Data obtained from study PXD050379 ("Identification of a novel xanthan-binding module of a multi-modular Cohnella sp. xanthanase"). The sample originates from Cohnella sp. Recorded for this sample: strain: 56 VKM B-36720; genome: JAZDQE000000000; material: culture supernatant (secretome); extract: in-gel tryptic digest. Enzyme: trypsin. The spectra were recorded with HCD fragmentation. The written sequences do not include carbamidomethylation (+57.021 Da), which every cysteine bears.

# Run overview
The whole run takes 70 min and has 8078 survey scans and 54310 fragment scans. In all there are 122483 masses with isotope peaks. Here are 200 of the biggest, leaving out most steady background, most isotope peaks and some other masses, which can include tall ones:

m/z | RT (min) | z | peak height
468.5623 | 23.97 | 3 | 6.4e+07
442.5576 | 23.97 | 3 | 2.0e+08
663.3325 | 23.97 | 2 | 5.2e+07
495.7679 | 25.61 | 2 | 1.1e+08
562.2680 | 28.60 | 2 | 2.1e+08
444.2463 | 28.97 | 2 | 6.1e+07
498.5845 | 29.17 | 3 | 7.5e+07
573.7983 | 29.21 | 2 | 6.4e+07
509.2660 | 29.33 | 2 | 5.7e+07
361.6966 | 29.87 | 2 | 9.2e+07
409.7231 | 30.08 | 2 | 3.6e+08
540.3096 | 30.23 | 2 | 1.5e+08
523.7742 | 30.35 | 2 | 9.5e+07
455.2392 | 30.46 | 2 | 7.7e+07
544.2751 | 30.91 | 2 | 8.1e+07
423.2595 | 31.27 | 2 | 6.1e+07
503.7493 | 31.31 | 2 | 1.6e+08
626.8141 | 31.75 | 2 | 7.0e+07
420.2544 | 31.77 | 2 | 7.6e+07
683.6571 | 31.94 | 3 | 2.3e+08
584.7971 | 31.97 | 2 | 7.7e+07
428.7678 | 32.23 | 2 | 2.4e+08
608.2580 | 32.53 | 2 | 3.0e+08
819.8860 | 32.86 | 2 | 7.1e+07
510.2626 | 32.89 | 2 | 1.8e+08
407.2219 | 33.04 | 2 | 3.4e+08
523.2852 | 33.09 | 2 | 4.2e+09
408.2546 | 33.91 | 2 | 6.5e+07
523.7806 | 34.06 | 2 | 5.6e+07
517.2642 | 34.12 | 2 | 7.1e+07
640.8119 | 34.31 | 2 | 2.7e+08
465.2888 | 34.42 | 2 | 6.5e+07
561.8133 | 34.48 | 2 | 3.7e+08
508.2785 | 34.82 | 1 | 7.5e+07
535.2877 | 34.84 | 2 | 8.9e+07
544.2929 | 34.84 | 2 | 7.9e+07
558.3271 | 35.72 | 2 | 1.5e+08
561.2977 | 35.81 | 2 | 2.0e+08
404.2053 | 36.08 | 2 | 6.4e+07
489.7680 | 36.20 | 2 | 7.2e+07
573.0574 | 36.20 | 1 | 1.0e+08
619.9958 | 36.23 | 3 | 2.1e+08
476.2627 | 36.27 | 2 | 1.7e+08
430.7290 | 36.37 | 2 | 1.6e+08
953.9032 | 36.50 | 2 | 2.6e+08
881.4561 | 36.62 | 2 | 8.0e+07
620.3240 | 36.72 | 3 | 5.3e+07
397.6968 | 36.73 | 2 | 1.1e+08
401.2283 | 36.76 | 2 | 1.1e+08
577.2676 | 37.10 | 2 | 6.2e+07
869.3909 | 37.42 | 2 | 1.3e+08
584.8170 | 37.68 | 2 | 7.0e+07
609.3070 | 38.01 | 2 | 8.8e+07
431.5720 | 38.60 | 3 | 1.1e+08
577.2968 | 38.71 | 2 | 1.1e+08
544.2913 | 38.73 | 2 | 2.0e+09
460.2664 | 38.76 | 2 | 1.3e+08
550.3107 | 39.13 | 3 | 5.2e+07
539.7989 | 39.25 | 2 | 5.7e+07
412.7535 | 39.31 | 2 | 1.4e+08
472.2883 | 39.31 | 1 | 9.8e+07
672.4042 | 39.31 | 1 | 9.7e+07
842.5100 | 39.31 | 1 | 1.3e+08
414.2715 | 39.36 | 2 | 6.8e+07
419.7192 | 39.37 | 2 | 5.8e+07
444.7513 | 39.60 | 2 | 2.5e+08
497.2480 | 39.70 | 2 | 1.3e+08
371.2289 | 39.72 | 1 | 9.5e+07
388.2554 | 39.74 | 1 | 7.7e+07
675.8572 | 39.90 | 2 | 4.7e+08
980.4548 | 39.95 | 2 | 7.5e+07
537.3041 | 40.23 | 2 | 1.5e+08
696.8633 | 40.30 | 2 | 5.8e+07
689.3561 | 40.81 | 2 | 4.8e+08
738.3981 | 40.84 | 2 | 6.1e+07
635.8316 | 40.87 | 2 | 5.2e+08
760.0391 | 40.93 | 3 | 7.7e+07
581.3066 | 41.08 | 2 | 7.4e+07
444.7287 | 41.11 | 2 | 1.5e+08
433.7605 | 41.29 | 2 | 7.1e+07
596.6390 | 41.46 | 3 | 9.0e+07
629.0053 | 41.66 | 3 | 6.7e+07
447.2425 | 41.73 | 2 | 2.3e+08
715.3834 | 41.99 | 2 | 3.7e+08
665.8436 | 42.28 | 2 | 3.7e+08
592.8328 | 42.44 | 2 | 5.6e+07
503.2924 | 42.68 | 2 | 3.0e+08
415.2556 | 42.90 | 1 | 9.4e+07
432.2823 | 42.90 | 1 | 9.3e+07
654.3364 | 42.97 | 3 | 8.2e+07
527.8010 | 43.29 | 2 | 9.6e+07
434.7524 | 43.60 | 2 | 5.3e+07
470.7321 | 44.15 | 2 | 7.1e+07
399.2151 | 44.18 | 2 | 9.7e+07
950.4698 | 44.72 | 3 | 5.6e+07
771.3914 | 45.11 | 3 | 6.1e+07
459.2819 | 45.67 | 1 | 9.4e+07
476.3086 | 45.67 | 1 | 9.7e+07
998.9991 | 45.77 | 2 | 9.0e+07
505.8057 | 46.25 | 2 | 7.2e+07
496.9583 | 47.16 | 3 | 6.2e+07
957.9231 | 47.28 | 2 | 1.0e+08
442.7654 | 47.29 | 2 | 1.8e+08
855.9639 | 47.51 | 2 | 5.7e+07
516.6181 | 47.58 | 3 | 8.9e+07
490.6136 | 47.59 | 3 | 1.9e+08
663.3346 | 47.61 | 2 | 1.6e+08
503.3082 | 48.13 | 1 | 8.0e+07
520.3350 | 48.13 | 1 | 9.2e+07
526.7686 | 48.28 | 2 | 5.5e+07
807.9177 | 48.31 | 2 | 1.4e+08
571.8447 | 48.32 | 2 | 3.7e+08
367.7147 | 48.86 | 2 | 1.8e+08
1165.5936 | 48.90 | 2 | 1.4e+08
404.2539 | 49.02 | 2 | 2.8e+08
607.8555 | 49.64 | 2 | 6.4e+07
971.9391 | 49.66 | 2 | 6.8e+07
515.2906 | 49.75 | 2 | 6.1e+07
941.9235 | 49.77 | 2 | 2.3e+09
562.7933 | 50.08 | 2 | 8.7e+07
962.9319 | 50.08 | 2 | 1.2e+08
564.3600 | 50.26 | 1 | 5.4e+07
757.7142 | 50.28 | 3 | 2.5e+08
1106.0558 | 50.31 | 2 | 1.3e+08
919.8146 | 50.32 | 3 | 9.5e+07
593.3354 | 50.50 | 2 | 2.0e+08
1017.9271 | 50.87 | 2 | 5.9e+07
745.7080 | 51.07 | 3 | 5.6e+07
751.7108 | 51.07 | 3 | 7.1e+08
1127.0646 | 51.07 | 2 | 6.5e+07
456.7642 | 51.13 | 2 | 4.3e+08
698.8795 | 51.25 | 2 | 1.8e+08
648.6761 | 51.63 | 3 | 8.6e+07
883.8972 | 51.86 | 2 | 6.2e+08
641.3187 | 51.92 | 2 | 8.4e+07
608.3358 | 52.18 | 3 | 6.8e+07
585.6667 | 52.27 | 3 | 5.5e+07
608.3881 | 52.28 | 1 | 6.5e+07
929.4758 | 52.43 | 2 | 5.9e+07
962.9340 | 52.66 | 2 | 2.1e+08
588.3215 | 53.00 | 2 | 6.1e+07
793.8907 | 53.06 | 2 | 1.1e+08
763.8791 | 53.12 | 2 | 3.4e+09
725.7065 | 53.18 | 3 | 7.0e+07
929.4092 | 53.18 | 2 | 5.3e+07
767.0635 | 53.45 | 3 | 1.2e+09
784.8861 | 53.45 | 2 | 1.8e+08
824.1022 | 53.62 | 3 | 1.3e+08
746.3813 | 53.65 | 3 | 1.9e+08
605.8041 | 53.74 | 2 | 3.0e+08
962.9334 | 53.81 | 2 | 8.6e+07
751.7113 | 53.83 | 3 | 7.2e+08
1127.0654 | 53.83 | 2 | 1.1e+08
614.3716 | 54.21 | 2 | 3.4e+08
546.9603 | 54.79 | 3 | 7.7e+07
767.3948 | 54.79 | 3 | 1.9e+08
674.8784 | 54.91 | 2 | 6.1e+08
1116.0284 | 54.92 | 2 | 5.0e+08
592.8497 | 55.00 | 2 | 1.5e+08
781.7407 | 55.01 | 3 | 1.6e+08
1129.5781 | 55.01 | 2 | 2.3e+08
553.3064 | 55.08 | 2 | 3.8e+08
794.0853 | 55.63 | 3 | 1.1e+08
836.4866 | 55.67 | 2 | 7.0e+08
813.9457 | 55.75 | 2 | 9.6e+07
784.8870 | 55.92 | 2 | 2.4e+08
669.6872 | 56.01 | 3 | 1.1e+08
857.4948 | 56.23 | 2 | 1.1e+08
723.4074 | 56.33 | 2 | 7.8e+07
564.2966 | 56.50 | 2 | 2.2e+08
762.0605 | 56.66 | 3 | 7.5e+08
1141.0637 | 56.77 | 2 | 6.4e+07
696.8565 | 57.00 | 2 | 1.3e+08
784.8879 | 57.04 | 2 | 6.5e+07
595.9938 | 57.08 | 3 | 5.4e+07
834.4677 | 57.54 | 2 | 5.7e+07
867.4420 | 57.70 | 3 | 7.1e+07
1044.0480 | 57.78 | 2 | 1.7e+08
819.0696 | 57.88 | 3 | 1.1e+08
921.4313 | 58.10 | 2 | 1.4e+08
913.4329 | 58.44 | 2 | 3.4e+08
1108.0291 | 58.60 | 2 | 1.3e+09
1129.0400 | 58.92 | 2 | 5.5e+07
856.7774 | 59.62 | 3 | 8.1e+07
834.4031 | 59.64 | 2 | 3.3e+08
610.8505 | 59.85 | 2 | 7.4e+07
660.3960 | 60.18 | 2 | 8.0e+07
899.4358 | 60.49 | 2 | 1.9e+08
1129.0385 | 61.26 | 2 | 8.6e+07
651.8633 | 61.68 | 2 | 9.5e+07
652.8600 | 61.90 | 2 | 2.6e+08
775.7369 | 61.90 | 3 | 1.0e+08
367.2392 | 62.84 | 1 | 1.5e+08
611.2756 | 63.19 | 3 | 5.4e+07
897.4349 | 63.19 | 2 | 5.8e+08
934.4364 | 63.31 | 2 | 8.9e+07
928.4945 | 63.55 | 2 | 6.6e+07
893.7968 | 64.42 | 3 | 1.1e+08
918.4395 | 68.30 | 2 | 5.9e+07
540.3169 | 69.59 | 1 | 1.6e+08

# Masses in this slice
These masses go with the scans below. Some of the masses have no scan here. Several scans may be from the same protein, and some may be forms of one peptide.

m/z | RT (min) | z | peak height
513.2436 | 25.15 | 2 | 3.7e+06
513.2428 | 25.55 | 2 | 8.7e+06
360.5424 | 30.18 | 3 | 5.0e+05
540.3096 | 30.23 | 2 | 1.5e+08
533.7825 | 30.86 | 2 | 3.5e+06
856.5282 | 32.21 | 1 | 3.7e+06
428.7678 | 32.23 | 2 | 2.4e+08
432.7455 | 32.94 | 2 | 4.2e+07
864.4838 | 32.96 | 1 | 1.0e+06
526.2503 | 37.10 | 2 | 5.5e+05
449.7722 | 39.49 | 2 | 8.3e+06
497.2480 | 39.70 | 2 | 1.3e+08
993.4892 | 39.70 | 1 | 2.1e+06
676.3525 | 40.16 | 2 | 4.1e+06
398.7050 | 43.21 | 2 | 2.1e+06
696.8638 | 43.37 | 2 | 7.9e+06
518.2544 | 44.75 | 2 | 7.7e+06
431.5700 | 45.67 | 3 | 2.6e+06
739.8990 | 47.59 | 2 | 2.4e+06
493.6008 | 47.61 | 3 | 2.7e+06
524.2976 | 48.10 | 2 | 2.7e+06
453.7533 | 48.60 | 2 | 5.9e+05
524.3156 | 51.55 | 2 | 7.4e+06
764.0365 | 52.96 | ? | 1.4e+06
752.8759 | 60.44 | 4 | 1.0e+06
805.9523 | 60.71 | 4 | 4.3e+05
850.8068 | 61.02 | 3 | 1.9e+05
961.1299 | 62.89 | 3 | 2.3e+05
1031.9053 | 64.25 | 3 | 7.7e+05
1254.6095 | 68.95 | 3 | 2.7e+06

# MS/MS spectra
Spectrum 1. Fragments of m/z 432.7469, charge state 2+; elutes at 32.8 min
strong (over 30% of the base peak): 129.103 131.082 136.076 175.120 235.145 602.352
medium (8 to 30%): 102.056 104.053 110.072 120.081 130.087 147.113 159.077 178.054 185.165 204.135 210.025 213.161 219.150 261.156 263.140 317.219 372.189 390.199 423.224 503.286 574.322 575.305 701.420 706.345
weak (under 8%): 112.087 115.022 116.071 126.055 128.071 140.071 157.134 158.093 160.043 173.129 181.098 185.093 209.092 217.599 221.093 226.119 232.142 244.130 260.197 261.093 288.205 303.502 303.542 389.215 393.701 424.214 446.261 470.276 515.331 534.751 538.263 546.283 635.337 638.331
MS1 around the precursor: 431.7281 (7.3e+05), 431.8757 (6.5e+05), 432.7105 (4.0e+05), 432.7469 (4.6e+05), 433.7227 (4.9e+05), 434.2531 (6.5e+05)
What each peak is:
147.113: y1
261.156: y2
390.199: y3
503.286: y4
602.352: y5
701.420: y6
263.140: b2
129.103: y1-H2O
130.087: y1-NH3
244.130: y2-NH3
372.189: y3-H2O
235.145: a2
185.165: internal VI-CO
213.161: internal VI
102.056: imm(E)
136.076: imm(Y)
Candidate peptides:
1) YVVIENK (confidence 0.99)
Protein: S-layer homology domain-containing protein (KB449_35620, A0ABT6TTX3, Cohnella hashimotonis)

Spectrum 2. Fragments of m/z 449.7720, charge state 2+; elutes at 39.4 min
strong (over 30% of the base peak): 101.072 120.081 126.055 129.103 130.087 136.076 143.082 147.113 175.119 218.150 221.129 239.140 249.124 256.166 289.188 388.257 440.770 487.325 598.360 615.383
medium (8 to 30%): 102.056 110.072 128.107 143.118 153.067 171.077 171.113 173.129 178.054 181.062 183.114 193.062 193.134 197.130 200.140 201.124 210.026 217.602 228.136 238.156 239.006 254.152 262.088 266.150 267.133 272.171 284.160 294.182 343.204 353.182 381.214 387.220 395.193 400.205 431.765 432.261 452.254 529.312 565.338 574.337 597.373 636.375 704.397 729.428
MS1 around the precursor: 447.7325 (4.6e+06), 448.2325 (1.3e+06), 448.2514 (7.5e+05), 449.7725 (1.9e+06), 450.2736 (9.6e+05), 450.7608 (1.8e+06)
What each peak is:
147.113: y1
218.150: y2
289.188: y3
388.257: y4
487.325: y5
615.383: y6
171.077: b1
284.160: b2
129.103: y1-H2O
130.087: y1-NH3
200.140: y2-H2O
201.124: y2-NH3
598.360: y6-NH3
266.150: b2-H2O
267.133: b2-NH3
395.193: b3-NH3
143.082: a1
256.166: a2
440.770: precursor-H2O++
101.072: imm(Q)
Candidate peptides:
1) [Acetyl]-QIQVVAAK (confidence 0.85)
Protein: S-layer homology domain-containing protein (KB449_35620, A0ABT6TTX3, Cohnella hashimotonis)

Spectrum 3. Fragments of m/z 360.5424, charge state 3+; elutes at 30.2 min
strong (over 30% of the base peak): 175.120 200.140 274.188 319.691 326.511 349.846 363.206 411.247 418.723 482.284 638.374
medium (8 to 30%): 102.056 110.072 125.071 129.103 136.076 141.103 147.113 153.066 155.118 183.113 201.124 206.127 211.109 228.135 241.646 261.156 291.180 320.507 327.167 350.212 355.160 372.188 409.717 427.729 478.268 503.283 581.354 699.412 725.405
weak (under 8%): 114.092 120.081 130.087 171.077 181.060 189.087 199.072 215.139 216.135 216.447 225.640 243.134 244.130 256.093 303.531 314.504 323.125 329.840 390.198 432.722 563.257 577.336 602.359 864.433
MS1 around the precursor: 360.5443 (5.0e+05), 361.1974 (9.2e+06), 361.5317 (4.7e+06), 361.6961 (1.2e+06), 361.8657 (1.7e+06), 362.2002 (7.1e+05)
Compared with scan 1, the neutral mass is about 215.13 Da heavier. The peaks in common include scan 1's y1, y2, y3 and y4. Shifted by that mass: that scan's b2 to 478.268 (b4 here).
What each peak is:
147.113: y1
261.156: y2
390.198: y3
503.283: y4
216.135: b2
478.268: b4
577.336: b5
129.103: y1-H2O
130.087: y1-NH3
244.130: y2-NH3
372.188: y3-H2O
102.056: imm(E)
136.076: imm(Y)
Candidate peptides:
1) SKYVVIENK (confidence 0.90)
Protein: S-layer homology domain-containing protein (KB449_35620, A0ABT6TTX3, Cohnella hashimotonis)

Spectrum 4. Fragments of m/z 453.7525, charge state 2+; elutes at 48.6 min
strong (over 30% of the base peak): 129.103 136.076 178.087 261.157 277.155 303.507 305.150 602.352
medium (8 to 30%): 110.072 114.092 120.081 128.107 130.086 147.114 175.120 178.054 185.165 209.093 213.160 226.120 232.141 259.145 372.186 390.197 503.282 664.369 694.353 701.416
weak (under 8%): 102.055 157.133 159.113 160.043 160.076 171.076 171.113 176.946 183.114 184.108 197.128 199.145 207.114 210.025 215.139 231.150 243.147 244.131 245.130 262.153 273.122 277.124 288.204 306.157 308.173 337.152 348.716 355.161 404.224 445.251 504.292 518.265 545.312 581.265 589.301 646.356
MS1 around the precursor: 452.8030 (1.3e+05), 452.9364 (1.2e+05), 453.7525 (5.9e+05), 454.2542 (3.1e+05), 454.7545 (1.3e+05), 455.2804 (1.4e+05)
Compared with scan 1, the neutral mass is about 42.01 Da heavier. The peaks in common include that scan's y1, y2, y3, y4, y5 and y6. Moved by the same mass: that scan's b2 to 305.150.
What each peak is:
147.114: y1
261.157: y2
390.197: y3
503.282: y4
602.352: y5
701.416: y6
305.150: b2
404.224: b3
646.356: b5
129.103: y1-H2O
130.086: y1-NH3
243.147: y2-H2O
244.131: y2-NH3
372.186: y3-H2O
178.087: a1
277.155: a2
185.165: internal VI-CO
199.145: internal VV
213.160: internal VI
102.055: imm(E)
136.076: imm(Y)
Candidate peptides:
1) [Acetyl]-YVVIENK (confidence 0.85)
Protein: S-layer homology domain-containing protein (KB449_35620, A0ABT6TTX3, Cohnella hashimotonis)

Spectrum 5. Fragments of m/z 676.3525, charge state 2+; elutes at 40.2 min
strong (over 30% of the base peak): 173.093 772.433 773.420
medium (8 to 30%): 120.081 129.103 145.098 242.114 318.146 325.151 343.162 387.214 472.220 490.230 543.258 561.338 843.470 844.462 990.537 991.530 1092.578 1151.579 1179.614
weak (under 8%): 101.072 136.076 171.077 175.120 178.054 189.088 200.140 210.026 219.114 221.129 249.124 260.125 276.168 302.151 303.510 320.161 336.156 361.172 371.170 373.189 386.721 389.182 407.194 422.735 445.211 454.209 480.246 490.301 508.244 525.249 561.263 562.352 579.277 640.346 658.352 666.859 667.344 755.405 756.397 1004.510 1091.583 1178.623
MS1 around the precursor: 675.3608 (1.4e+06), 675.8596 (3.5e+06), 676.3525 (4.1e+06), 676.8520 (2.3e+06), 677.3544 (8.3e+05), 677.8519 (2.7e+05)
What each peak is:
175.120: y1
276.168: y2
490.301: y4
561.338: y5
773.420: y7
387.214: y7++
844.462: y8
422.735: y8++
991.530: y9
1092.578: y10
1179.614: y11
173.093: b2
260.125: b3
361.172: b4
508.244: b5
579.277: b6
658.352: y6-H2O
755.405: y7-H2O
756.397: y7-NH3
242.114: b3-H2O
343.162: b4-H2O
490.230: b5-H2O
561.263: b6-H2O
145.098: a2
480.246: a5
667.344: precursor-H2O++
171.077: internal ST-H2O
189.088: internal ST
219.114: internal FA
221.129: internal TF-CO
249.124: internal TF
302.151: internal TFA-H2O
318.146: internal STF-H2O
320.161: internal TFA
336.156: internal STF
407.194: internal ASTF
120.081: imm(F)
Candidate peptides:
1) TASTFAPN[Deamidated]ATITR (confidence 0.95)
Protein: S-layer homology domain-containing protein (KB449_35620, A0ABT6TTX3, Cohnella hashimotonis)

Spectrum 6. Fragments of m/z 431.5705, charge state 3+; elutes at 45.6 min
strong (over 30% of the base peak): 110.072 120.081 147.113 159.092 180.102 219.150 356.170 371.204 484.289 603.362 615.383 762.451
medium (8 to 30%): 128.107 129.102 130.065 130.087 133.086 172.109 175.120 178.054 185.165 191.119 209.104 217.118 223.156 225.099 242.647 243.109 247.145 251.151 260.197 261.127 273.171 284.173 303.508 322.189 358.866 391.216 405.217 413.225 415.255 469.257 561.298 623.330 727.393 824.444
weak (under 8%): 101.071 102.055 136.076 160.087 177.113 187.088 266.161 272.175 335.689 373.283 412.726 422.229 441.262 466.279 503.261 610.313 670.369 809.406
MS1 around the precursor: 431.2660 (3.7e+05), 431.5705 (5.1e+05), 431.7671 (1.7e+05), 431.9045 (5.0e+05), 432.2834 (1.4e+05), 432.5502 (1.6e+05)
What each peak is:
147.113: y1
284.173: y2
371.204: y3
484.289: y4
242.647: y4++
670.369: y5
335.689: y5++
727.393: y6
824.444: y7
412.726: y7++
358.866: y9+++
356.170: b3
469.257: b4
623.330: b6
809.406: b7
129.102: y1-H2O
130.087: y1-NH3
266.161: y2-H2O
466.279: y4-H2O
191.119: a2
441.262: a4
209.104: internal AH
223.156: internal HL-CO
225.099: internal SH
251.151: internal HL
322.189: internal AHL
110.072: imm(H)
120.081: imm(F)
159.092: imm(W)
Candidate peptides:
1) FAHLPGWLSHK (confidence 0.99)
Protein: Gfo/Idh/MocA family oxidoreductase (KB449_13415, A0ABT6TJ47, Cohnella hashimotonis)

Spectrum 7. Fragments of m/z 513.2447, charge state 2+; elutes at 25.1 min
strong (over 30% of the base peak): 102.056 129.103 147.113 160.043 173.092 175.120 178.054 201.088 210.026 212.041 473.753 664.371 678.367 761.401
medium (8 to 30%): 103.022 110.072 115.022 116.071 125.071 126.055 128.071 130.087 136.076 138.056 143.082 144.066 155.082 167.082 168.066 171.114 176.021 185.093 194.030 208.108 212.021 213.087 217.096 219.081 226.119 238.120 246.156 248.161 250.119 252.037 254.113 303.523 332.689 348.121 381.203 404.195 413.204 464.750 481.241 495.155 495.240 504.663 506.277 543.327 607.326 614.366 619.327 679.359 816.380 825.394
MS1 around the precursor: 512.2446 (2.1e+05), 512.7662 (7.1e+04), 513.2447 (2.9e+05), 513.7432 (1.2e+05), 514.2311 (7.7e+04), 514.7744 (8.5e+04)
What each peak is:
175.120: y1
246.156: y2
506.277: y4
607.326: y5
678.367: y6
825.394: y7
413.204: y7++
201.088: b2
348.121: b3
543.327: y5-CH4SO
614.366: y6-CH4SO
761.401: y7-CH4SO
381.203: y7-CH4SO++
404.195: y7-H2O++
173.092: a2
481.241: precursor-CH4SO++
102.056: imm(E)
Candidate peptides:
1) AEM[Oxidation]ATM[Oxidation]IAR (confidence 0.98)
Protein: S-layer homology domain-containing protein (KB449_35620, A0ABT6TTX3, Cohnella hashimotonis)

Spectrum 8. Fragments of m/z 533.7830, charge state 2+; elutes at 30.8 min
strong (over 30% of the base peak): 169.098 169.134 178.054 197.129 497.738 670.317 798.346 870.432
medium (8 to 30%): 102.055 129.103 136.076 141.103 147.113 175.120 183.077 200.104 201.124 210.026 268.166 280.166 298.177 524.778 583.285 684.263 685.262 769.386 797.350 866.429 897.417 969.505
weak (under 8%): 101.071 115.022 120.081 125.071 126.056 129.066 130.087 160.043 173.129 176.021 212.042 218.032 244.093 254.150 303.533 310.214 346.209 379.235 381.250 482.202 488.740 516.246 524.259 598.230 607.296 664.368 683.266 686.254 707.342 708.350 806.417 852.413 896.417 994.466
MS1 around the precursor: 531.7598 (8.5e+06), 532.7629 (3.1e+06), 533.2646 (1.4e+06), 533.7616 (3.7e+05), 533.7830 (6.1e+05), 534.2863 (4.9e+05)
What each peak is:
175.120: y1
583.285: y5
670.317: y6
769.386: y7
870.432: y8
969.505: y9
197.129: b2
298.177: b3
280.166: b3-H2O
379.235: b4-H2O
169.134: a2
524.778: precursor-H2O++
173.129: internal VT-CO
201.124: internal VT
136.076: imm(Y)
Candidate peptides:
1) PVTVSGSTYR (confidence 0.99)
Protein: Gfo/Idh/MocA family oxidoreductase (KB449_13415, A0ABT6TJ47, Cohnella hashimotonis)

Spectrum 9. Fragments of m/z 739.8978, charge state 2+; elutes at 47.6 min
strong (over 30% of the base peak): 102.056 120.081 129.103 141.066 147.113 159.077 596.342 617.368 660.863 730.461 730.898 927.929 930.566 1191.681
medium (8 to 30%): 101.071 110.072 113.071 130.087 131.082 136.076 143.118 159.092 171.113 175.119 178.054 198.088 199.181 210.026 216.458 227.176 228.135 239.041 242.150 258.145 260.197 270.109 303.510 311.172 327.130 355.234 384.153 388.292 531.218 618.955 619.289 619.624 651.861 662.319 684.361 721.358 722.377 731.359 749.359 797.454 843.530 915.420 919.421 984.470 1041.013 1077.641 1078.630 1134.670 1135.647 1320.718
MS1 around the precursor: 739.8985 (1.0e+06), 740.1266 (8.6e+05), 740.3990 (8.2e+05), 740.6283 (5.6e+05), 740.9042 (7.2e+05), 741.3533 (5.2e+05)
What each peak is:
147.113: y1
260.197: y2
388.292: y3
617.368: y5
843.530: y7
930.566: y8
1077.641: y9
1134.670: y10
1191.681: y11
596.342: y11++
1320.718: y12
660.863: y12++
159.077: b2
749.359: b8
129.103: y1-H2O
130.087: y1-NH3
651.861: y12-H2O++
141.066: b2-H2O
270.109: b3-H2O
327.130: b4-H2O
384.153: b5-H2O
531.218: b6-H2O
131.082: a2
721.358: a8
730.898: precursor-H2O++
199.181: internal LI-CO
227.176: internal LI
228.135: internal IN
102.056: imm(E)
120.081: imm(F)
Candidate peptides:
1) GTEGGFSLINDKLK (confidence 0.99)
Protein: Gfo/Idh/MocA family oxidoreductase (KB449_13415, A0ABT6TJ47, Cohnella hashimotonis)

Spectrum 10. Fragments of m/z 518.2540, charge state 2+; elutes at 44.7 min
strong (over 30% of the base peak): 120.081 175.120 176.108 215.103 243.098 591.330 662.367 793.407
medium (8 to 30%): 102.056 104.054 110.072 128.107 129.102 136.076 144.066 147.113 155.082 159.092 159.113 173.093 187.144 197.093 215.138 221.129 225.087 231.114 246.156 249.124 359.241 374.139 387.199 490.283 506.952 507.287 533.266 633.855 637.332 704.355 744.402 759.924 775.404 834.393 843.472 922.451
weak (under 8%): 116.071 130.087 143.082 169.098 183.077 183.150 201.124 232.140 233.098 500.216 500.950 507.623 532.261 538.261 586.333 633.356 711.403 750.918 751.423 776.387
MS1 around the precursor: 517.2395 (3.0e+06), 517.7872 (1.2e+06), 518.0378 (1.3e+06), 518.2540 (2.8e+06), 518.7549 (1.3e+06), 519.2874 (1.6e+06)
What each peak is:
175.120: y1
246.156: y2
359.241: y3
490.283: y4
591.330: y5
662.367: y6
793.407: y7
922.451: y8
243.098: b2
374.139: b3
775.404: y7-H2O
776.387: y7-NH3
225.087: b2-H2O
215.103: a2
155.082: internal AT-H2O
173.093: internal AT
233.098: internal TM
102.056: imm(E)
104.054: imm(M)
Candidate peptides:
1) [Acetyl]-AEMATMIAR (confidence 0.70)
2) [Acetyl]-AEMATMLAR (confidence 0.15)
Leucine and isoleucine cannot be told apart here.
Protein: S-layer homology domain-containing protein (KB449_35620, A0ABT6TTX3, Cohnella hashimotonis)

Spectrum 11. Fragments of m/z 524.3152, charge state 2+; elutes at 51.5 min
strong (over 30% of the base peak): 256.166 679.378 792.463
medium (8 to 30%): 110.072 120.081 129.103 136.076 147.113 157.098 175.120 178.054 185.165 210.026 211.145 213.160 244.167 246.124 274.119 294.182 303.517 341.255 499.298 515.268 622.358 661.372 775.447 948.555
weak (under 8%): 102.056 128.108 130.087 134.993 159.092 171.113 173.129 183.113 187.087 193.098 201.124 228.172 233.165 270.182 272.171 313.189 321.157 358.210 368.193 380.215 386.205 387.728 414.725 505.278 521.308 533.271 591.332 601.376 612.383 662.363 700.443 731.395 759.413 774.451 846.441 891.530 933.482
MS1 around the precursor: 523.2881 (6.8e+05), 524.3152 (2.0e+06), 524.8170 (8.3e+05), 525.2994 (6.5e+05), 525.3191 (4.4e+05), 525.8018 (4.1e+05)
What each peak is:
147.113: y1
294.182: y2
521.308: y5
622.358: y6
679.378: y7
792.463: y8
891.530: y9
948.555: y10
157.098: b2
256.166: b3
130.087: y1-NH3
661.372: y7-H2O
774.451: y8-H2O
387.728: y8-H2O++
129.103: a2
228.172: a3
171.113: internal IG
185.165: internal VI-CO
213.160: internal VI
270.182: internal GVI
120.081: imm(F)
Candidate peptides:
1) VGVIGTGGIFK (confidence 0.99)
Protein: Gfo/Idh/MocA family oxidoreductase (KB449_13415, A0ABT6TJ47, Cohnella hashimotonis)

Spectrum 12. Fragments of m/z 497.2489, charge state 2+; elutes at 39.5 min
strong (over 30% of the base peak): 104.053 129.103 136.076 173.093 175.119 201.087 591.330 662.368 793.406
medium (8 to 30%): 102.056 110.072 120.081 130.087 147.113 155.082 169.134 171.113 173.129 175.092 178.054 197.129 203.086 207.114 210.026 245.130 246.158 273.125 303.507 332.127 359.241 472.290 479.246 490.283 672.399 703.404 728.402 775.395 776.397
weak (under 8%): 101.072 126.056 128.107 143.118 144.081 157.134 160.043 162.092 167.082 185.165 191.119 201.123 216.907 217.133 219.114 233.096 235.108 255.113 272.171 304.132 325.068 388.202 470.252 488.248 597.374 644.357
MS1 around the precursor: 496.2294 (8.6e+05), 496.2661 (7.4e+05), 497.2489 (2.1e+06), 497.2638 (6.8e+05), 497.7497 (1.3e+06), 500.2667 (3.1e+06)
Against scan 7, the neutral mass is about 31.99 Da lighter. The peaks in common include scan 7's b2, y1 and y2. Shifted by that mass: that scan's y7 to 793.406.
What each peak is:
175.119: y1
246.158: y2
359.241: y3
490.283: y4
591.330: y5
662.368: y6
793.406: y7
201.087: b2
332.127: b3
644.357: y6-H2O
775.395: y7-H2O
388.202: y7-H2O++
173.093: a2
304.132: a3
175.092: internal MA-CO
203.086: internal MA
233.096: internal TM
102.056: imm(E)
104.053: imm(M)
Candidate peptides:
1) AEMATMIAR (confidence 0.98)
Protein: S-layer homology domain-containing protein (KB449_35620, A0ABT6TTX3, Cohnella hashimotonis)

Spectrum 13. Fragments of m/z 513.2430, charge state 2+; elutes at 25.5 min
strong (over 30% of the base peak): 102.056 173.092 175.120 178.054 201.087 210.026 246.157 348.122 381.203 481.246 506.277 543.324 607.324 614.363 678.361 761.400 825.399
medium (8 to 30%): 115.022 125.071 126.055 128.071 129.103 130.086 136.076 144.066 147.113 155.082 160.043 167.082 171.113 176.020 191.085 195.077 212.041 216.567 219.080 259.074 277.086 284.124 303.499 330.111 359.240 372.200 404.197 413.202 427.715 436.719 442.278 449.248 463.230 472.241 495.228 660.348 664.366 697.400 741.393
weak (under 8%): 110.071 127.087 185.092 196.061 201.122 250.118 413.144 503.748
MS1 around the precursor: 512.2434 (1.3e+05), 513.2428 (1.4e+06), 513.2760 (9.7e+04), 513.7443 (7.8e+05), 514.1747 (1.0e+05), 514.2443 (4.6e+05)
Same precursor as scan 7 and at about the same time. Shared peaks include that scan's b3, y1, y2, y4, y5, y6, y7 and y7++.
What each peak is:
175.120: y1
246.157: y2
359.240: y3
506.277: y4
607.324: y5
678.361: y6
825.399: y7
413.202: y7++
201.087: b2
348.122: b3
442.278: y4-CH4SO
543.324: y5-CH4SO
614.363: y6-CH4SO
660.348: y6-H2O
761.400: y7-CH4SO
381.203: y7-CH4SO++
404.197: y7-H2O++
284.124: b3-CH4SO
330.111: b3-H2O
173.092: a2
481.246: precursor-CH4SO++
191.085: internal M[Oxidation]A-CO
219.080: internal M[Oxidation]A
259.074: internal EM[Oxidation]-H2O
277.086: internal EM[Oxidation]
102.056: imm(E)
Candidate peptides:
1) AEM[Oxidation]ATM[Oxidation]IAR (confidence 0.98)
Protein: S-layer homology domain-containing protein (KB449_35620, A0ABT6TTX3, Cohnella hashimotonis)

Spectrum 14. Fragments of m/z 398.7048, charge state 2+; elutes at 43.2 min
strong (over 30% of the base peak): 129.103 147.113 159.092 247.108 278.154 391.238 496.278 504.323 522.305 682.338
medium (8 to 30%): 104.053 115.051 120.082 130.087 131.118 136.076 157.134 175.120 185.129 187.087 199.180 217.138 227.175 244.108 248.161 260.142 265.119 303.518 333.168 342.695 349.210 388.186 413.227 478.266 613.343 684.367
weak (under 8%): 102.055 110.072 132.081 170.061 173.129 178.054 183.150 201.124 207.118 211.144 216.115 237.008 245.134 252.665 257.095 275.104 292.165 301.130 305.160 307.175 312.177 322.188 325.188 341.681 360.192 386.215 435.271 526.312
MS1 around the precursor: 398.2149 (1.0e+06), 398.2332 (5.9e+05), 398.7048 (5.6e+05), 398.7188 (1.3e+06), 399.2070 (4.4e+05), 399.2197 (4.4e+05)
What each peak is:
147.113: y1
248.161: y2
349.210: y3
496.278: y4
341.681: y5++
115.051: b2
301.130: b3
129.103: y1-H2O
130.087: y1-NH3
478.266: y4-H2O
333.168: y5-NH3++
120.082: imm(F)
159.092: imm(W)
Candidate peptides:
1) GGWFTTK (confidence 0.70)
Protein: Gfo/Idh/MocA family oxidoreductase (KB449_13415, A0ABT6TJ47, Cohnella hashimotonis), if the peptide is right

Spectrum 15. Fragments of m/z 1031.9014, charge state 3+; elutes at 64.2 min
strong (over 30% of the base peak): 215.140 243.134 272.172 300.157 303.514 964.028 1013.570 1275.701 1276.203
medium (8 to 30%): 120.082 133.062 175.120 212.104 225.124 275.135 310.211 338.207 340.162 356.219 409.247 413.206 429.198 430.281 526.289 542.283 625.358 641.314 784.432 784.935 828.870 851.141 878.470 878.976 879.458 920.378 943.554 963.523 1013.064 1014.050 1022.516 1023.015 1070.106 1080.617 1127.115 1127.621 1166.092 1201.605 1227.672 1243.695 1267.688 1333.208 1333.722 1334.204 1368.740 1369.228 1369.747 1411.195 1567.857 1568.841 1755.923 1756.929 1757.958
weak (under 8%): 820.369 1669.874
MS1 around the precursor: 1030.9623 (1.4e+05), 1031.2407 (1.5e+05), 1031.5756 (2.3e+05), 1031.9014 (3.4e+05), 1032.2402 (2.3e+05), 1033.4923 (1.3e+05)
What each peak is:
175.120: y1
430.281: y4
943.554: y9
1080.617: y10
1243.695: y11
1567.857: y14
784.432: y14++
1755.923: y16
878.470: y16++
963.523: y18++
1013.064: y19++
1127.115: y21++
1275.701: y24++
1333.208: y25++
1368.740: y26++
243.134: b2
356.219: b3
542.283: b5
225.124: b2-H2O
338.207: b3-H2O
409.247: b4-H2O
215.140: a2
300.157: internal IAD
413.206: internal DPSI
526.289: internal PSIDI
625.358: internal PSIDIV
784.935: y14++ M+1
878.976: y16++ M+1
964.028: y18++ M+1
1013.570: y19++ M+1
1127.621: y21++ M+1
1276.203: y24++ M+1
1756.929: y16 M+1
Candidate peptides:
1) ELIADPSIDIVGISTPNLYHSEIAIAALR isolated at M+2 (confidence 0.90)
2) ELIADPSIDIVGISTPN[Deamidated]LYHSEIAIAALR isolated at M+1 (confidence 0.05)
The extra dalton could be deamidation or an isotope peak.
Protein: Gfo/Idh/MocA family oxidoreductase (KB449_13415, A0ABT6TJ47, Cohnella hashimotonis)

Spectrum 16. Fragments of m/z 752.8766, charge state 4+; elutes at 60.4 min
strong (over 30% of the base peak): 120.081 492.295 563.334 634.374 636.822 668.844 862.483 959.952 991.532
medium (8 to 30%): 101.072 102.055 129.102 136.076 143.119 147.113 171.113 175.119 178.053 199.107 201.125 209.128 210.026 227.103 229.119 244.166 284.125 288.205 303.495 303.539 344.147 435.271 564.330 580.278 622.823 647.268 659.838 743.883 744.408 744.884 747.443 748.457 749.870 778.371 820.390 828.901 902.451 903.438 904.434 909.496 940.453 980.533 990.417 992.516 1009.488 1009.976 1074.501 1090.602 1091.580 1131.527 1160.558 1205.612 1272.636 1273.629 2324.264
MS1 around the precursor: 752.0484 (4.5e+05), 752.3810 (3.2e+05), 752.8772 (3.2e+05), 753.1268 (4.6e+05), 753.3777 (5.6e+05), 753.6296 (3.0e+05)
What each peak is:
175.119: y1
288.205: y2
435.271: y3
492.295: y4
563.334: y5
634.374: y6
747.443: y7
862.483: y8
991.532: y9
1090.602: y10
1205.612: y11
820.390: y15++
580.278: b11++
1272.636: b12
636.822: b12++
749.870: b14++
778.371: b15++
828.901: b16++
902.451: b17++
959.952: b18++
1009.488: b19++
1131.527: b21++
199.107: internal PE-CO
201.125: internal VE-CO
227.103: internal PE
229.119: internal VE
284.125: internal PDA
344.147: internal DVE
647.268: internal PEGTFD
102.055: imm(E)
120.081: imm(F)
1273.629: b12 M+1
Candidate peptides:
1) KFADRPDASGNIPEGTFDVEDLAAGFIR (confidence 0.99)
Protein: Gfo/Idh/MocA family oxidoreductase (KB449_13415, A0ABT6TJ47, Cohnella hashimotonis)

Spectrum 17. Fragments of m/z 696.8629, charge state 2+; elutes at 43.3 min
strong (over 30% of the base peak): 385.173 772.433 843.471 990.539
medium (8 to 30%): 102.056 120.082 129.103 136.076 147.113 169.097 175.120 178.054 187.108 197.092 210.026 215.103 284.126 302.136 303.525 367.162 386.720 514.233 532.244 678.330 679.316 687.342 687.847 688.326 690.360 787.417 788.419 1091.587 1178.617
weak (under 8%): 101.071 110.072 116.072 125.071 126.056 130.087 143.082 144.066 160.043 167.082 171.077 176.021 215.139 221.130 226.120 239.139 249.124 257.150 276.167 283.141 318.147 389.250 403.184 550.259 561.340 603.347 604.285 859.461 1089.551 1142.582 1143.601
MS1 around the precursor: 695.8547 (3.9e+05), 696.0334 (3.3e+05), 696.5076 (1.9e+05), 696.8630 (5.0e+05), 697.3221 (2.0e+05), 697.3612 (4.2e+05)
Relative to scan 5, the neutral mass is about 41.02 Da heavier. The peaks in common include that scan's y1, y2 and y5.
What each peak is:
175.120: y1
276.167: y2
389.250: y3
561.340: y5
772.433: y7
386.720: y7++
843.471: y8
990.539: y9
1091.587: y10
1178.617: y11
144.066: b1
215.103: b2
302.136: b3
403.184: b4
197.092: b2-H2O
284.126: b3-H2O
385.173: b4-H2O
532.244: b5-H2O
116.072: a1
187.108: a2
169.097: internal AP
215.139: internal TI
221.130: internal TF-CO
249.124: internal TF
283.141: internal APN
120.082: imm(F)
Candidate peptides:
1) [Acetyl]-TASTFAPNATITR (confidence 0.85)
Protein: S-layer homology domain-containing protein (KB449_35620, A0ABT6TTX3, Cohnella hashimotonis)

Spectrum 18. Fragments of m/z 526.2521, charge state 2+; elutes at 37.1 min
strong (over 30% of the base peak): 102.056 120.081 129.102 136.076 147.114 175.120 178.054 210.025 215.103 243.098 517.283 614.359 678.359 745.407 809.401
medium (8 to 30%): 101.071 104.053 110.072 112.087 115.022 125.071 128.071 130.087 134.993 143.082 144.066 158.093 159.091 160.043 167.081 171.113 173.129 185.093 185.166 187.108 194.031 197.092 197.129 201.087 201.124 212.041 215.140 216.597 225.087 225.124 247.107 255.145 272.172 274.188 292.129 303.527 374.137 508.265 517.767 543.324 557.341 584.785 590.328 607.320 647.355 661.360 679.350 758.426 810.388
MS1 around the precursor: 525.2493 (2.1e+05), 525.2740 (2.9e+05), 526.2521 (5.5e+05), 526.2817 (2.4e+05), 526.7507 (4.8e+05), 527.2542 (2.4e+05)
Against scan 7, the neutral mass is about 26.01 Da heavier. The peaks in common include scan 7's y1, y5 and y6. Moved by the same mass: that scan's b3 to 374.137.
What each peak is:
175.120: y1
607.320: y5
678.359: y6
809.401: y7
243.098: b2
374.137: b3
158.093: y1-NH3
543.324: y5-CH4SO
614.359: y6-CH4SO
745.407: y7-CH4SO
225.087: b2-H2O
215.103: a2
102.056: imm(E)
104.053: imm(M)
112.087: imm(R-NH3)
Candidate peptides:
1) [Acetyl]-AEMATM[Oxidation]IAR (confidence 0.70)
2) [Acetyl]-AEMATM[Oxidation]LAR (confidence 0.15)
Leucine and isoleucine cannot be told apart here.
Protein: S-layer homology domain-containing protein (KB449_35620, A0ABT6TTX3, Cohnella hashimotonis)

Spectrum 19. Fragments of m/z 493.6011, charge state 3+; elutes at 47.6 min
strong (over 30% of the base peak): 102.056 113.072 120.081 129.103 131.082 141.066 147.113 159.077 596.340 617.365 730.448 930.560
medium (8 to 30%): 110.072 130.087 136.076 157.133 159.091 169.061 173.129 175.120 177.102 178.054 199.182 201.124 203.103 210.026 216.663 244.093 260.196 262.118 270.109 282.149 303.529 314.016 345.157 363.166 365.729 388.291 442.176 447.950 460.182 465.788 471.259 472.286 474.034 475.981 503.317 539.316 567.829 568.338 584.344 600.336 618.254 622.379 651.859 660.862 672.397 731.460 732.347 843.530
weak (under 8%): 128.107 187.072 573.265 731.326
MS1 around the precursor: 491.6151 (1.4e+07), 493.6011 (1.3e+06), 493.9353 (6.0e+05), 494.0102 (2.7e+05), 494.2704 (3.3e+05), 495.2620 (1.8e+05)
The same neutral mass as scan 9, in a different charge state and at about the same time. The peaks in common include that scan's y1, y2, y3, y5, y7, y8, y11++ and y12++.
What each peak is:
147.113: y1
260.196: y2
388.291: y3
503.317: y4
617.365: y5
730.448: y6
365.729: y6++
843.530: y7
930.560: y8
465.788: y8++
539.316: y9++
567.829: y10++
596.340: y11++
660.862: y12++
159.077: b2
129.103: y1-H2O
130.087: y1-NH3
600.336: y5-NH3
651.859: y12-H2O++
141.066: b2-H2O
270.109: b3-H2O
618.254: b7-H2O
731.326: b8-H2O
131.082: a2
169.061: internal EG-H2O
173.129: internal SL-CO
187.072: internal EG
201.124: internal SL
244.093: internal EGG
262.118: internal GGF
471.259: internal INDK
102.056: imm(E)
120.081: imm(F)
Candidate peptides:
1) GTEGGFSLINDKLK (confidence 0.99)
Protein: Gfo/Idh/MocA family oxidoreductase (KB449_13415, A0ABT6TJ47, Cohnella hashimotonis)

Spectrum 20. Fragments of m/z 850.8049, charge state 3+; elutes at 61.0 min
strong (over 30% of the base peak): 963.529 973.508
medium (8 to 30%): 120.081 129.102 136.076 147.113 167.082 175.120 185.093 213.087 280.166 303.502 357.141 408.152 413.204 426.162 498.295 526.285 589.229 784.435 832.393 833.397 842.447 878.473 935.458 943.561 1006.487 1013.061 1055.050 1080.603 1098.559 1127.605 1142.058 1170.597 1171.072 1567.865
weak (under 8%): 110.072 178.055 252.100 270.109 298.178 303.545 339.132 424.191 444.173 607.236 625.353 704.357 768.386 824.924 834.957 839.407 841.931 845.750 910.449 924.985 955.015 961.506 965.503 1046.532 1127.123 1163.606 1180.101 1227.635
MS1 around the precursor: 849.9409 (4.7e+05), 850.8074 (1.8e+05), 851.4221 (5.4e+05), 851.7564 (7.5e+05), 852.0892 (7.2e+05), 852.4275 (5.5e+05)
What each peak is:
175.120: y1
943.561: y9
1567.865: y14
784.435: y14++
834.957: y15++
878.473: y16++
963.529: y18++
1013.061: y19++
1127.123: y21++
185.093: b2
298.178: b3
413.204: b4
526.285: b5
625.353: b6
1080.603: b11
955.015: y18-NH3++
167.082: b2-H2O
280.166: b3-H2O
498.295: a5
110.072: imm(H)
136.076: imm(Y)
Candidate peptides:
1) PSIDIVGISTPNLYHSEIAIAALR (confidence 0.90)
Protein: Gfo/Idh/MocA family oxidoreductase (KB449_13415, A0ABT6TJ47, Cohnella hashimotonis)

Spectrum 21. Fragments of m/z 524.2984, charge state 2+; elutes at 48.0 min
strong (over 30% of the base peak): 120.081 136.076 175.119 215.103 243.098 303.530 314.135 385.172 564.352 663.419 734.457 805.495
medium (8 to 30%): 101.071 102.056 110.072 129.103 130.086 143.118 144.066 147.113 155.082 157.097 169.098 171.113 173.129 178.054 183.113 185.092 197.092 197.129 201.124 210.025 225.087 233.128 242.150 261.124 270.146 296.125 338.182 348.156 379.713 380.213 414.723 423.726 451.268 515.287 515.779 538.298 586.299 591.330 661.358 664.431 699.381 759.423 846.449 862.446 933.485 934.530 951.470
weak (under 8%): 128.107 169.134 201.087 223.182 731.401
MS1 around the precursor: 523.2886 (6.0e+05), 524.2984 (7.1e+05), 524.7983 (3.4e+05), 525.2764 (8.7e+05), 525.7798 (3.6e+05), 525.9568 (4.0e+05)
What each peak is:
175.119: y1
338.182: y2
451.268: y3
564.352: y4
663.419: y5
734.457: y6
805.495: y7
934.530: y8
243.098: b2
314.135: b3
385.172: b4
225.087: b2-H2O
296.125: b3-H2O
215.103: a2
515.287: precursor-H2O++
515.779: precursor-NH3++
143.118: internal AV-CO
171.113: internal AV
201.087: internal EA
242.150: internal AAV
102.056: imm(E)
136.076: imm(Y)
Candidate peptides:
1) [Acetyl]-AEAAVIIYR (confidence 0.70)
2) [Acetyl]-AEAAVLLYR (confidence 0.15)
Leucine and isoleucine cannot be told apart here.
Protein: S-layer homology domain-containing protein (KB449_35620, A0ABT6TTX3, Cohnella hashimotonis)

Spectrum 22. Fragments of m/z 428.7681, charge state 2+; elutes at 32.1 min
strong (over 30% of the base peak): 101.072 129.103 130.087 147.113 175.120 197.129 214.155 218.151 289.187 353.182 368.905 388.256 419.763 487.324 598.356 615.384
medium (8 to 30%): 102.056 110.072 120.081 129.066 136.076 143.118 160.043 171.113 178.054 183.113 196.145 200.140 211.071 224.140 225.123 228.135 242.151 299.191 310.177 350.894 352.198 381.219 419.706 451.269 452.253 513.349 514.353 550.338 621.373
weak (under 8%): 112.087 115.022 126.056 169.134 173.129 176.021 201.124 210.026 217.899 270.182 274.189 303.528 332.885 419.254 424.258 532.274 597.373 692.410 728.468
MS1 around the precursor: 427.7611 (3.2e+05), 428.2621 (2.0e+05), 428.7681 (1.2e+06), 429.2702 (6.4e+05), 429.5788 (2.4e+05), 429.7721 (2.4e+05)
Compared with scan 2, this peptide measures about 42.01 Da lighter. Recurring here: scan 2's y1, y2, y3, y4, y5 and y6. Shifted by that mass: scan 2's b2 to 242.151.
What each peak is:
147.113: y1
218.151: y2
289.187: y3
388.256: y4
487.324: y5
615.384: y6
728.468: y7
242.151: b2
129.103: y1-H2O
130.087: y1-NH3
200.140: y2-H2O
201.124: y2-NH3
598.356: y6-NH3
224.140: b2-H2O
225.123: b2-NH3
352.198: b3-H2O
353.182: b3-NH3
451.269: b4-H2O
452.253: b4-NH3
550.338: b5-H2O
621.373: b6-H2O
692.410: b7-H2O
101.072: a1
214.155: a2
419.763: precursor-H2O++
143.118: internal VA-CO
171.113: internal VA
228.135: internal QV
270.182: internal VVA
Candidate peptides:
1) QIQVVAAK (confidence 0.99)
Protein: S-layer homology domain-containing protein (KB449_35620, A0ABT6TTX3, Cohnella hashimotonis)

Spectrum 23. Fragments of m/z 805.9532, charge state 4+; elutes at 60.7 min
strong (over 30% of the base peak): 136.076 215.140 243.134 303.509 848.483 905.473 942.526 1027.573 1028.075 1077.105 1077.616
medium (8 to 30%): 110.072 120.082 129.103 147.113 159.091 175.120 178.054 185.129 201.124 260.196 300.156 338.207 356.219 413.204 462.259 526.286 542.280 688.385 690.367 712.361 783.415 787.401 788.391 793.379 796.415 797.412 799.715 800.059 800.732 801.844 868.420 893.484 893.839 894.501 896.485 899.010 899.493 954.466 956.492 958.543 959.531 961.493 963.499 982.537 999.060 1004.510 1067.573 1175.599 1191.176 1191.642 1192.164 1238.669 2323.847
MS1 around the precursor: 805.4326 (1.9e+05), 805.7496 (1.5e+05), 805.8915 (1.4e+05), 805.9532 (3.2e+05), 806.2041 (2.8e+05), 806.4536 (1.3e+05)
What each peak is:
147.113: y1
848.483: y15++
899.010: y16++
942.526: y17++
999.060: y18++
1027.573: y19++
1077.105: y20++
1191.176: y22++
893.484: y25+++
243.134: b2
356.219: b3
542.280: b5
954.466: b9
1067.573: b10
129.103: y1-H2O
338.207: b3-H2O
215.140: a2
300.156: internal IAD
413.204: internal DPSI
526.286: internal PSIDI
110.072: imm(H)
136.076: imm(Y)
1028.075: y19++ M+1
1077.616: y20++ M+1
Candidate peptides:
1) ELIADPSIDIVGISTPNLYHSEIAIAALRK isolated at M+1 (confidence 0.90)
Protein: Gfo/Idh/MocA family oxidoreductase (KB449_13415, A0ABT6TJ47, Cohnella hashimotonis)

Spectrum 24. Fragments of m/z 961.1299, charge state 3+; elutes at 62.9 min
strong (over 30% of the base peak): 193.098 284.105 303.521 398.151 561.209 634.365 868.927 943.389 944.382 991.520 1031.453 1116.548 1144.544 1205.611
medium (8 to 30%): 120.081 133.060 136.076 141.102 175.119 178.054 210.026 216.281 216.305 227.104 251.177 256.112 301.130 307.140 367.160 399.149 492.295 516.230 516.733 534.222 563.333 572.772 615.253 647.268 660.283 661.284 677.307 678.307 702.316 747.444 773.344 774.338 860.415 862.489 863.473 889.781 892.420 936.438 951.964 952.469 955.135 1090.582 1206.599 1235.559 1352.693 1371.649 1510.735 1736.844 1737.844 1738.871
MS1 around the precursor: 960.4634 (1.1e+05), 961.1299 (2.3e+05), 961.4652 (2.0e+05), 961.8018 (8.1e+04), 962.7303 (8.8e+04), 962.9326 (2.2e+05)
What each peak is:
175.119: y1
492.295: y4
563.333: y5
634.365: y6
747.444: y7
862.489: y8
991.520: y9
1090.582: y10
1205.611: y11
1352.693: y12
1510.735: y14
1736.844: y16
868.927: y16++
702.316: b6
773.344: b7
1031.453: b10
516.230: b10++
1144.544: b11
572.772: b11++
860.415: y16-NH3++
677.307: b13-NH3++
936.438: b18-H2O++
1116.548: a11
955.135: precursor-NH3+++
647.268: internal PEGTFD
120.081: imm(F)
516.733: b10++ M+1
1737.844: y16 M+1
Candidate peptides:
1) FADRPDASGNIPEGTFDVEDLAAGFIR isolated at M+1 (confidence 0.99)
Protein: Gfo/Idh/MocA family oxidoreductase (KB449_13415, A0ABT6TJ47, Cohnella hashimotonis)

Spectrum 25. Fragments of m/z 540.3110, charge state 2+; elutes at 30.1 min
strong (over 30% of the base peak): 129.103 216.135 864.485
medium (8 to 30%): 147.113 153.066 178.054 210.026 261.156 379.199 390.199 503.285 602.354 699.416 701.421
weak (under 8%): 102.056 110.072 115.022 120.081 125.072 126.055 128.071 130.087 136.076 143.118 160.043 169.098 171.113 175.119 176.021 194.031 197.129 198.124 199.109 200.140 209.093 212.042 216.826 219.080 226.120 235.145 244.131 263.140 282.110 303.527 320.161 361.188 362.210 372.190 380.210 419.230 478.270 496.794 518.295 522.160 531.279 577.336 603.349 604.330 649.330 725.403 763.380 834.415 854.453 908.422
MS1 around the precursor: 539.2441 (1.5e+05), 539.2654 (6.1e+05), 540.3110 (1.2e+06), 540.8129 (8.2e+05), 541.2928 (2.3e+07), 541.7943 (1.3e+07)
The same neutral mass as scan 3, in a different charge state and at about the same time. The peaks in common include that scan's b2, b4, b5, y1, y2, y3 and y4.
What each peak is:
147.113: y1
261.156: y2
390.199: y3
503.285: y4
602.354: y5
701.421: y6
864.485: y7
496.794: y8++
216.135: b2
379.199: b3
478.270: b4
577.336: b5
129.103: y1-H2O
130.087: y1-NH3
244.131: y2-NH3
372.190: y3-H2O
198.124: b2-H2O
199.109: b2-NH3
361.188: b3-H2O
235.145: internal YV-CO
263.140: internal YV
362.210: internal YVV
102.056: imm(E)
136.076: imm(Y)
Candidate peptides:
1) SKYVVIENK (confidence 0.99)
Protein: S-layer homology domain-containing protein (KB449_35620, A0ABT6TTX3, Cohnella hashimotonis)

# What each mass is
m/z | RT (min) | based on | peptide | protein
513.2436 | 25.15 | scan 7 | AEM[Oxidation]ATM[Oxidation]IAR | S-layer homology domain-containing protein (A0ABT6TTX3)
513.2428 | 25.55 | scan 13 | AEM[Oxidation]ATM[Oxidation]IAR | S-layer homology domain-containing protein (A0ABT6TTX3)
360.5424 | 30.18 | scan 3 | SKYVVIENK | S-layer homology domain-containing protein (A0ABT6TTX3)
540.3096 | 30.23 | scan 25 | SKYVVIENK | S-layer homology domain-containing protein (A0ABT6TTX3)
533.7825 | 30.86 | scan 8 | PVTVSGSTYR | Gfo/Idh/MocA family oxidoreductase (A0ABT6TJ47)
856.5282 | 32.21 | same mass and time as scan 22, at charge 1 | QIQVVAAK | S-layer homology domain-containing protein (A0ABT6TTX3)
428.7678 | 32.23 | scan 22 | QIQVVAAK | S-layer homology domain-containing protein (A0ABT6TTX3)
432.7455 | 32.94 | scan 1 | YVVIENK | S-layer homology domain-containing protein (A0ABT6TTX3)
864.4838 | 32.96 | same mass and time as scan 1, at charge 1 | YVVIENK | S-layer homology domain-containing protein (A0ABT6TTX3)
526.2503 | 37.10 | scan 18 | [Acetyl]-AEMATM[Oxidation]IAR (I or L uncertain) | S-layer homology domain-containing protein (A0ABT6TTX3)
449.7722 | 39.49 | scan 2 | [Acetyl]-QIQVVAAK | S-layer homology domain-containing protein (A0ABT6TTX3)
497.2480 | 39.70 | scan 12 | AEMATMIAR | S-layer homology domain-containing protein (A0ABT6TTX3)
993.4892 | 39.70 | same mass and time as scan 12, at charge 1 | AEMATMIAR | S-layer homology domain-containing protein (A0ABT6TTX3)
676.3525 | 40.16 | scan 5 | TASTFAPN[Deamidated]ATITR | S-layer homology domain-containing protein (A0ABT6TTX3)
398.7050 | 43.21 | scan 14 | GGWFTTK (uncertain) | Gfo/Idh/MocA family oxidoreductase (A0ABT6TJ47), if the peptide is right
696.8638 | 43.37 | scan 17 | [Acetyl]-TASTFAPNATITR | S-layer homology domain-containing protein (A0ABT6TTX3)
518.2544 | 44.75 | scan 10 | [Acetyl]-AEMATMIAR (I or L uncertain) | S-layer homology domain-containing protein (A0ABT6TTX3)
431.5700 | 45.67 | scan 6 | FAHLPGWLSHK | Gfo/Idh/MocA family oxidoreductase (A0ABT6TJ47)
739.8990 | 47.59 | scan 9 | GTEGGFSLINDKLK | Gfo/Idh/MocA family oxidoreductase (A0ABT6TJ47)
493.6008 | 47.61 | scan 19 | GTEGGFSLINDKLK | Gfo/Idh/MocA family oxidoreductase (A0ABT6TJ47)
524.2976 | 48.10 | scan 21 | [Acetyl]-AEAAVIIYR (I or L uncertain) | S-layer homology domain-containing protein (A0ABT6TTX3)
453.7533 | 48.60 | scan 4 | [Acetyl]-YVVIENK | S-layer homology domain-containing protein (A0ABT6TTX3)
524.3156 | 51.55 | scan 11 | VGVIGTGGIFK | Gfo/Idh/MocA family oxidoreductase (A0ABT6TJ47)
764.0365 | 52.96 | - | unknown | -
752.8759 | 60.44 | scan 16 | KFADRPDASGNIPEGTFDVEDLAAGFIR | Gfo/Idh/MocA family oxidoreductase (A0ABT6TJ47)
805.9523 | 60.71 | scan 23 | ELIADPSIDIVGISTPNLYHSEIAIAALRK isolated at M+1 | Gfo/Idh/MocA family oxidoreductase (A0ABT6TJ47)
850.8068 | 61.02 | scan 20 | PSIDIVGISTPNLYHSEIAIAALR | Gfo/Idh/MocA family oxidoreductase (A0ABT6TJ47)
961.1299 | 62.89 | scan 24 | FADRPDASGNIPEGTFDVEDLAAGFIR isolated at M+1 | Gfo/Idh/MocA family oxidoreductase (A0ABT6TJ47)
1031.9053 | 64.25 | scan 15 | ELIADPSIDIVGISTPNLYHSEIAIAALR isolated at M+2 | Gfo/Idh/MocA family oxidoreductase (A0ABT6TJ47)
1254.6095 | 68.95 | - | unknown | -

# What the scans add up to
- Scans 1, 2, 3, 4, 5, 7, 10, 12, 13, 17, 18, 21, 22 and 25: 6 peptides of S-layer homology domain-containing protein (KB449_35620, A0ABT6TTX3, Cohnella hashimotonis). These scans cover residues 533-541, 557-564, 632-653 and 713-721 of its 729 residues.
- Scans 6, 8, 9, 11, 15, 16, 19, 20, 23 and 24: 9 peptides of Gfo/Idh/MocA family oxidoreductase (KB449_13415, A0ABT6TJ47, Cohnella hashimotonis). These scans cover residues 5-26, 59-88, 197-234 and 262-275 of its 345 residues. Scan 14 may belong here too.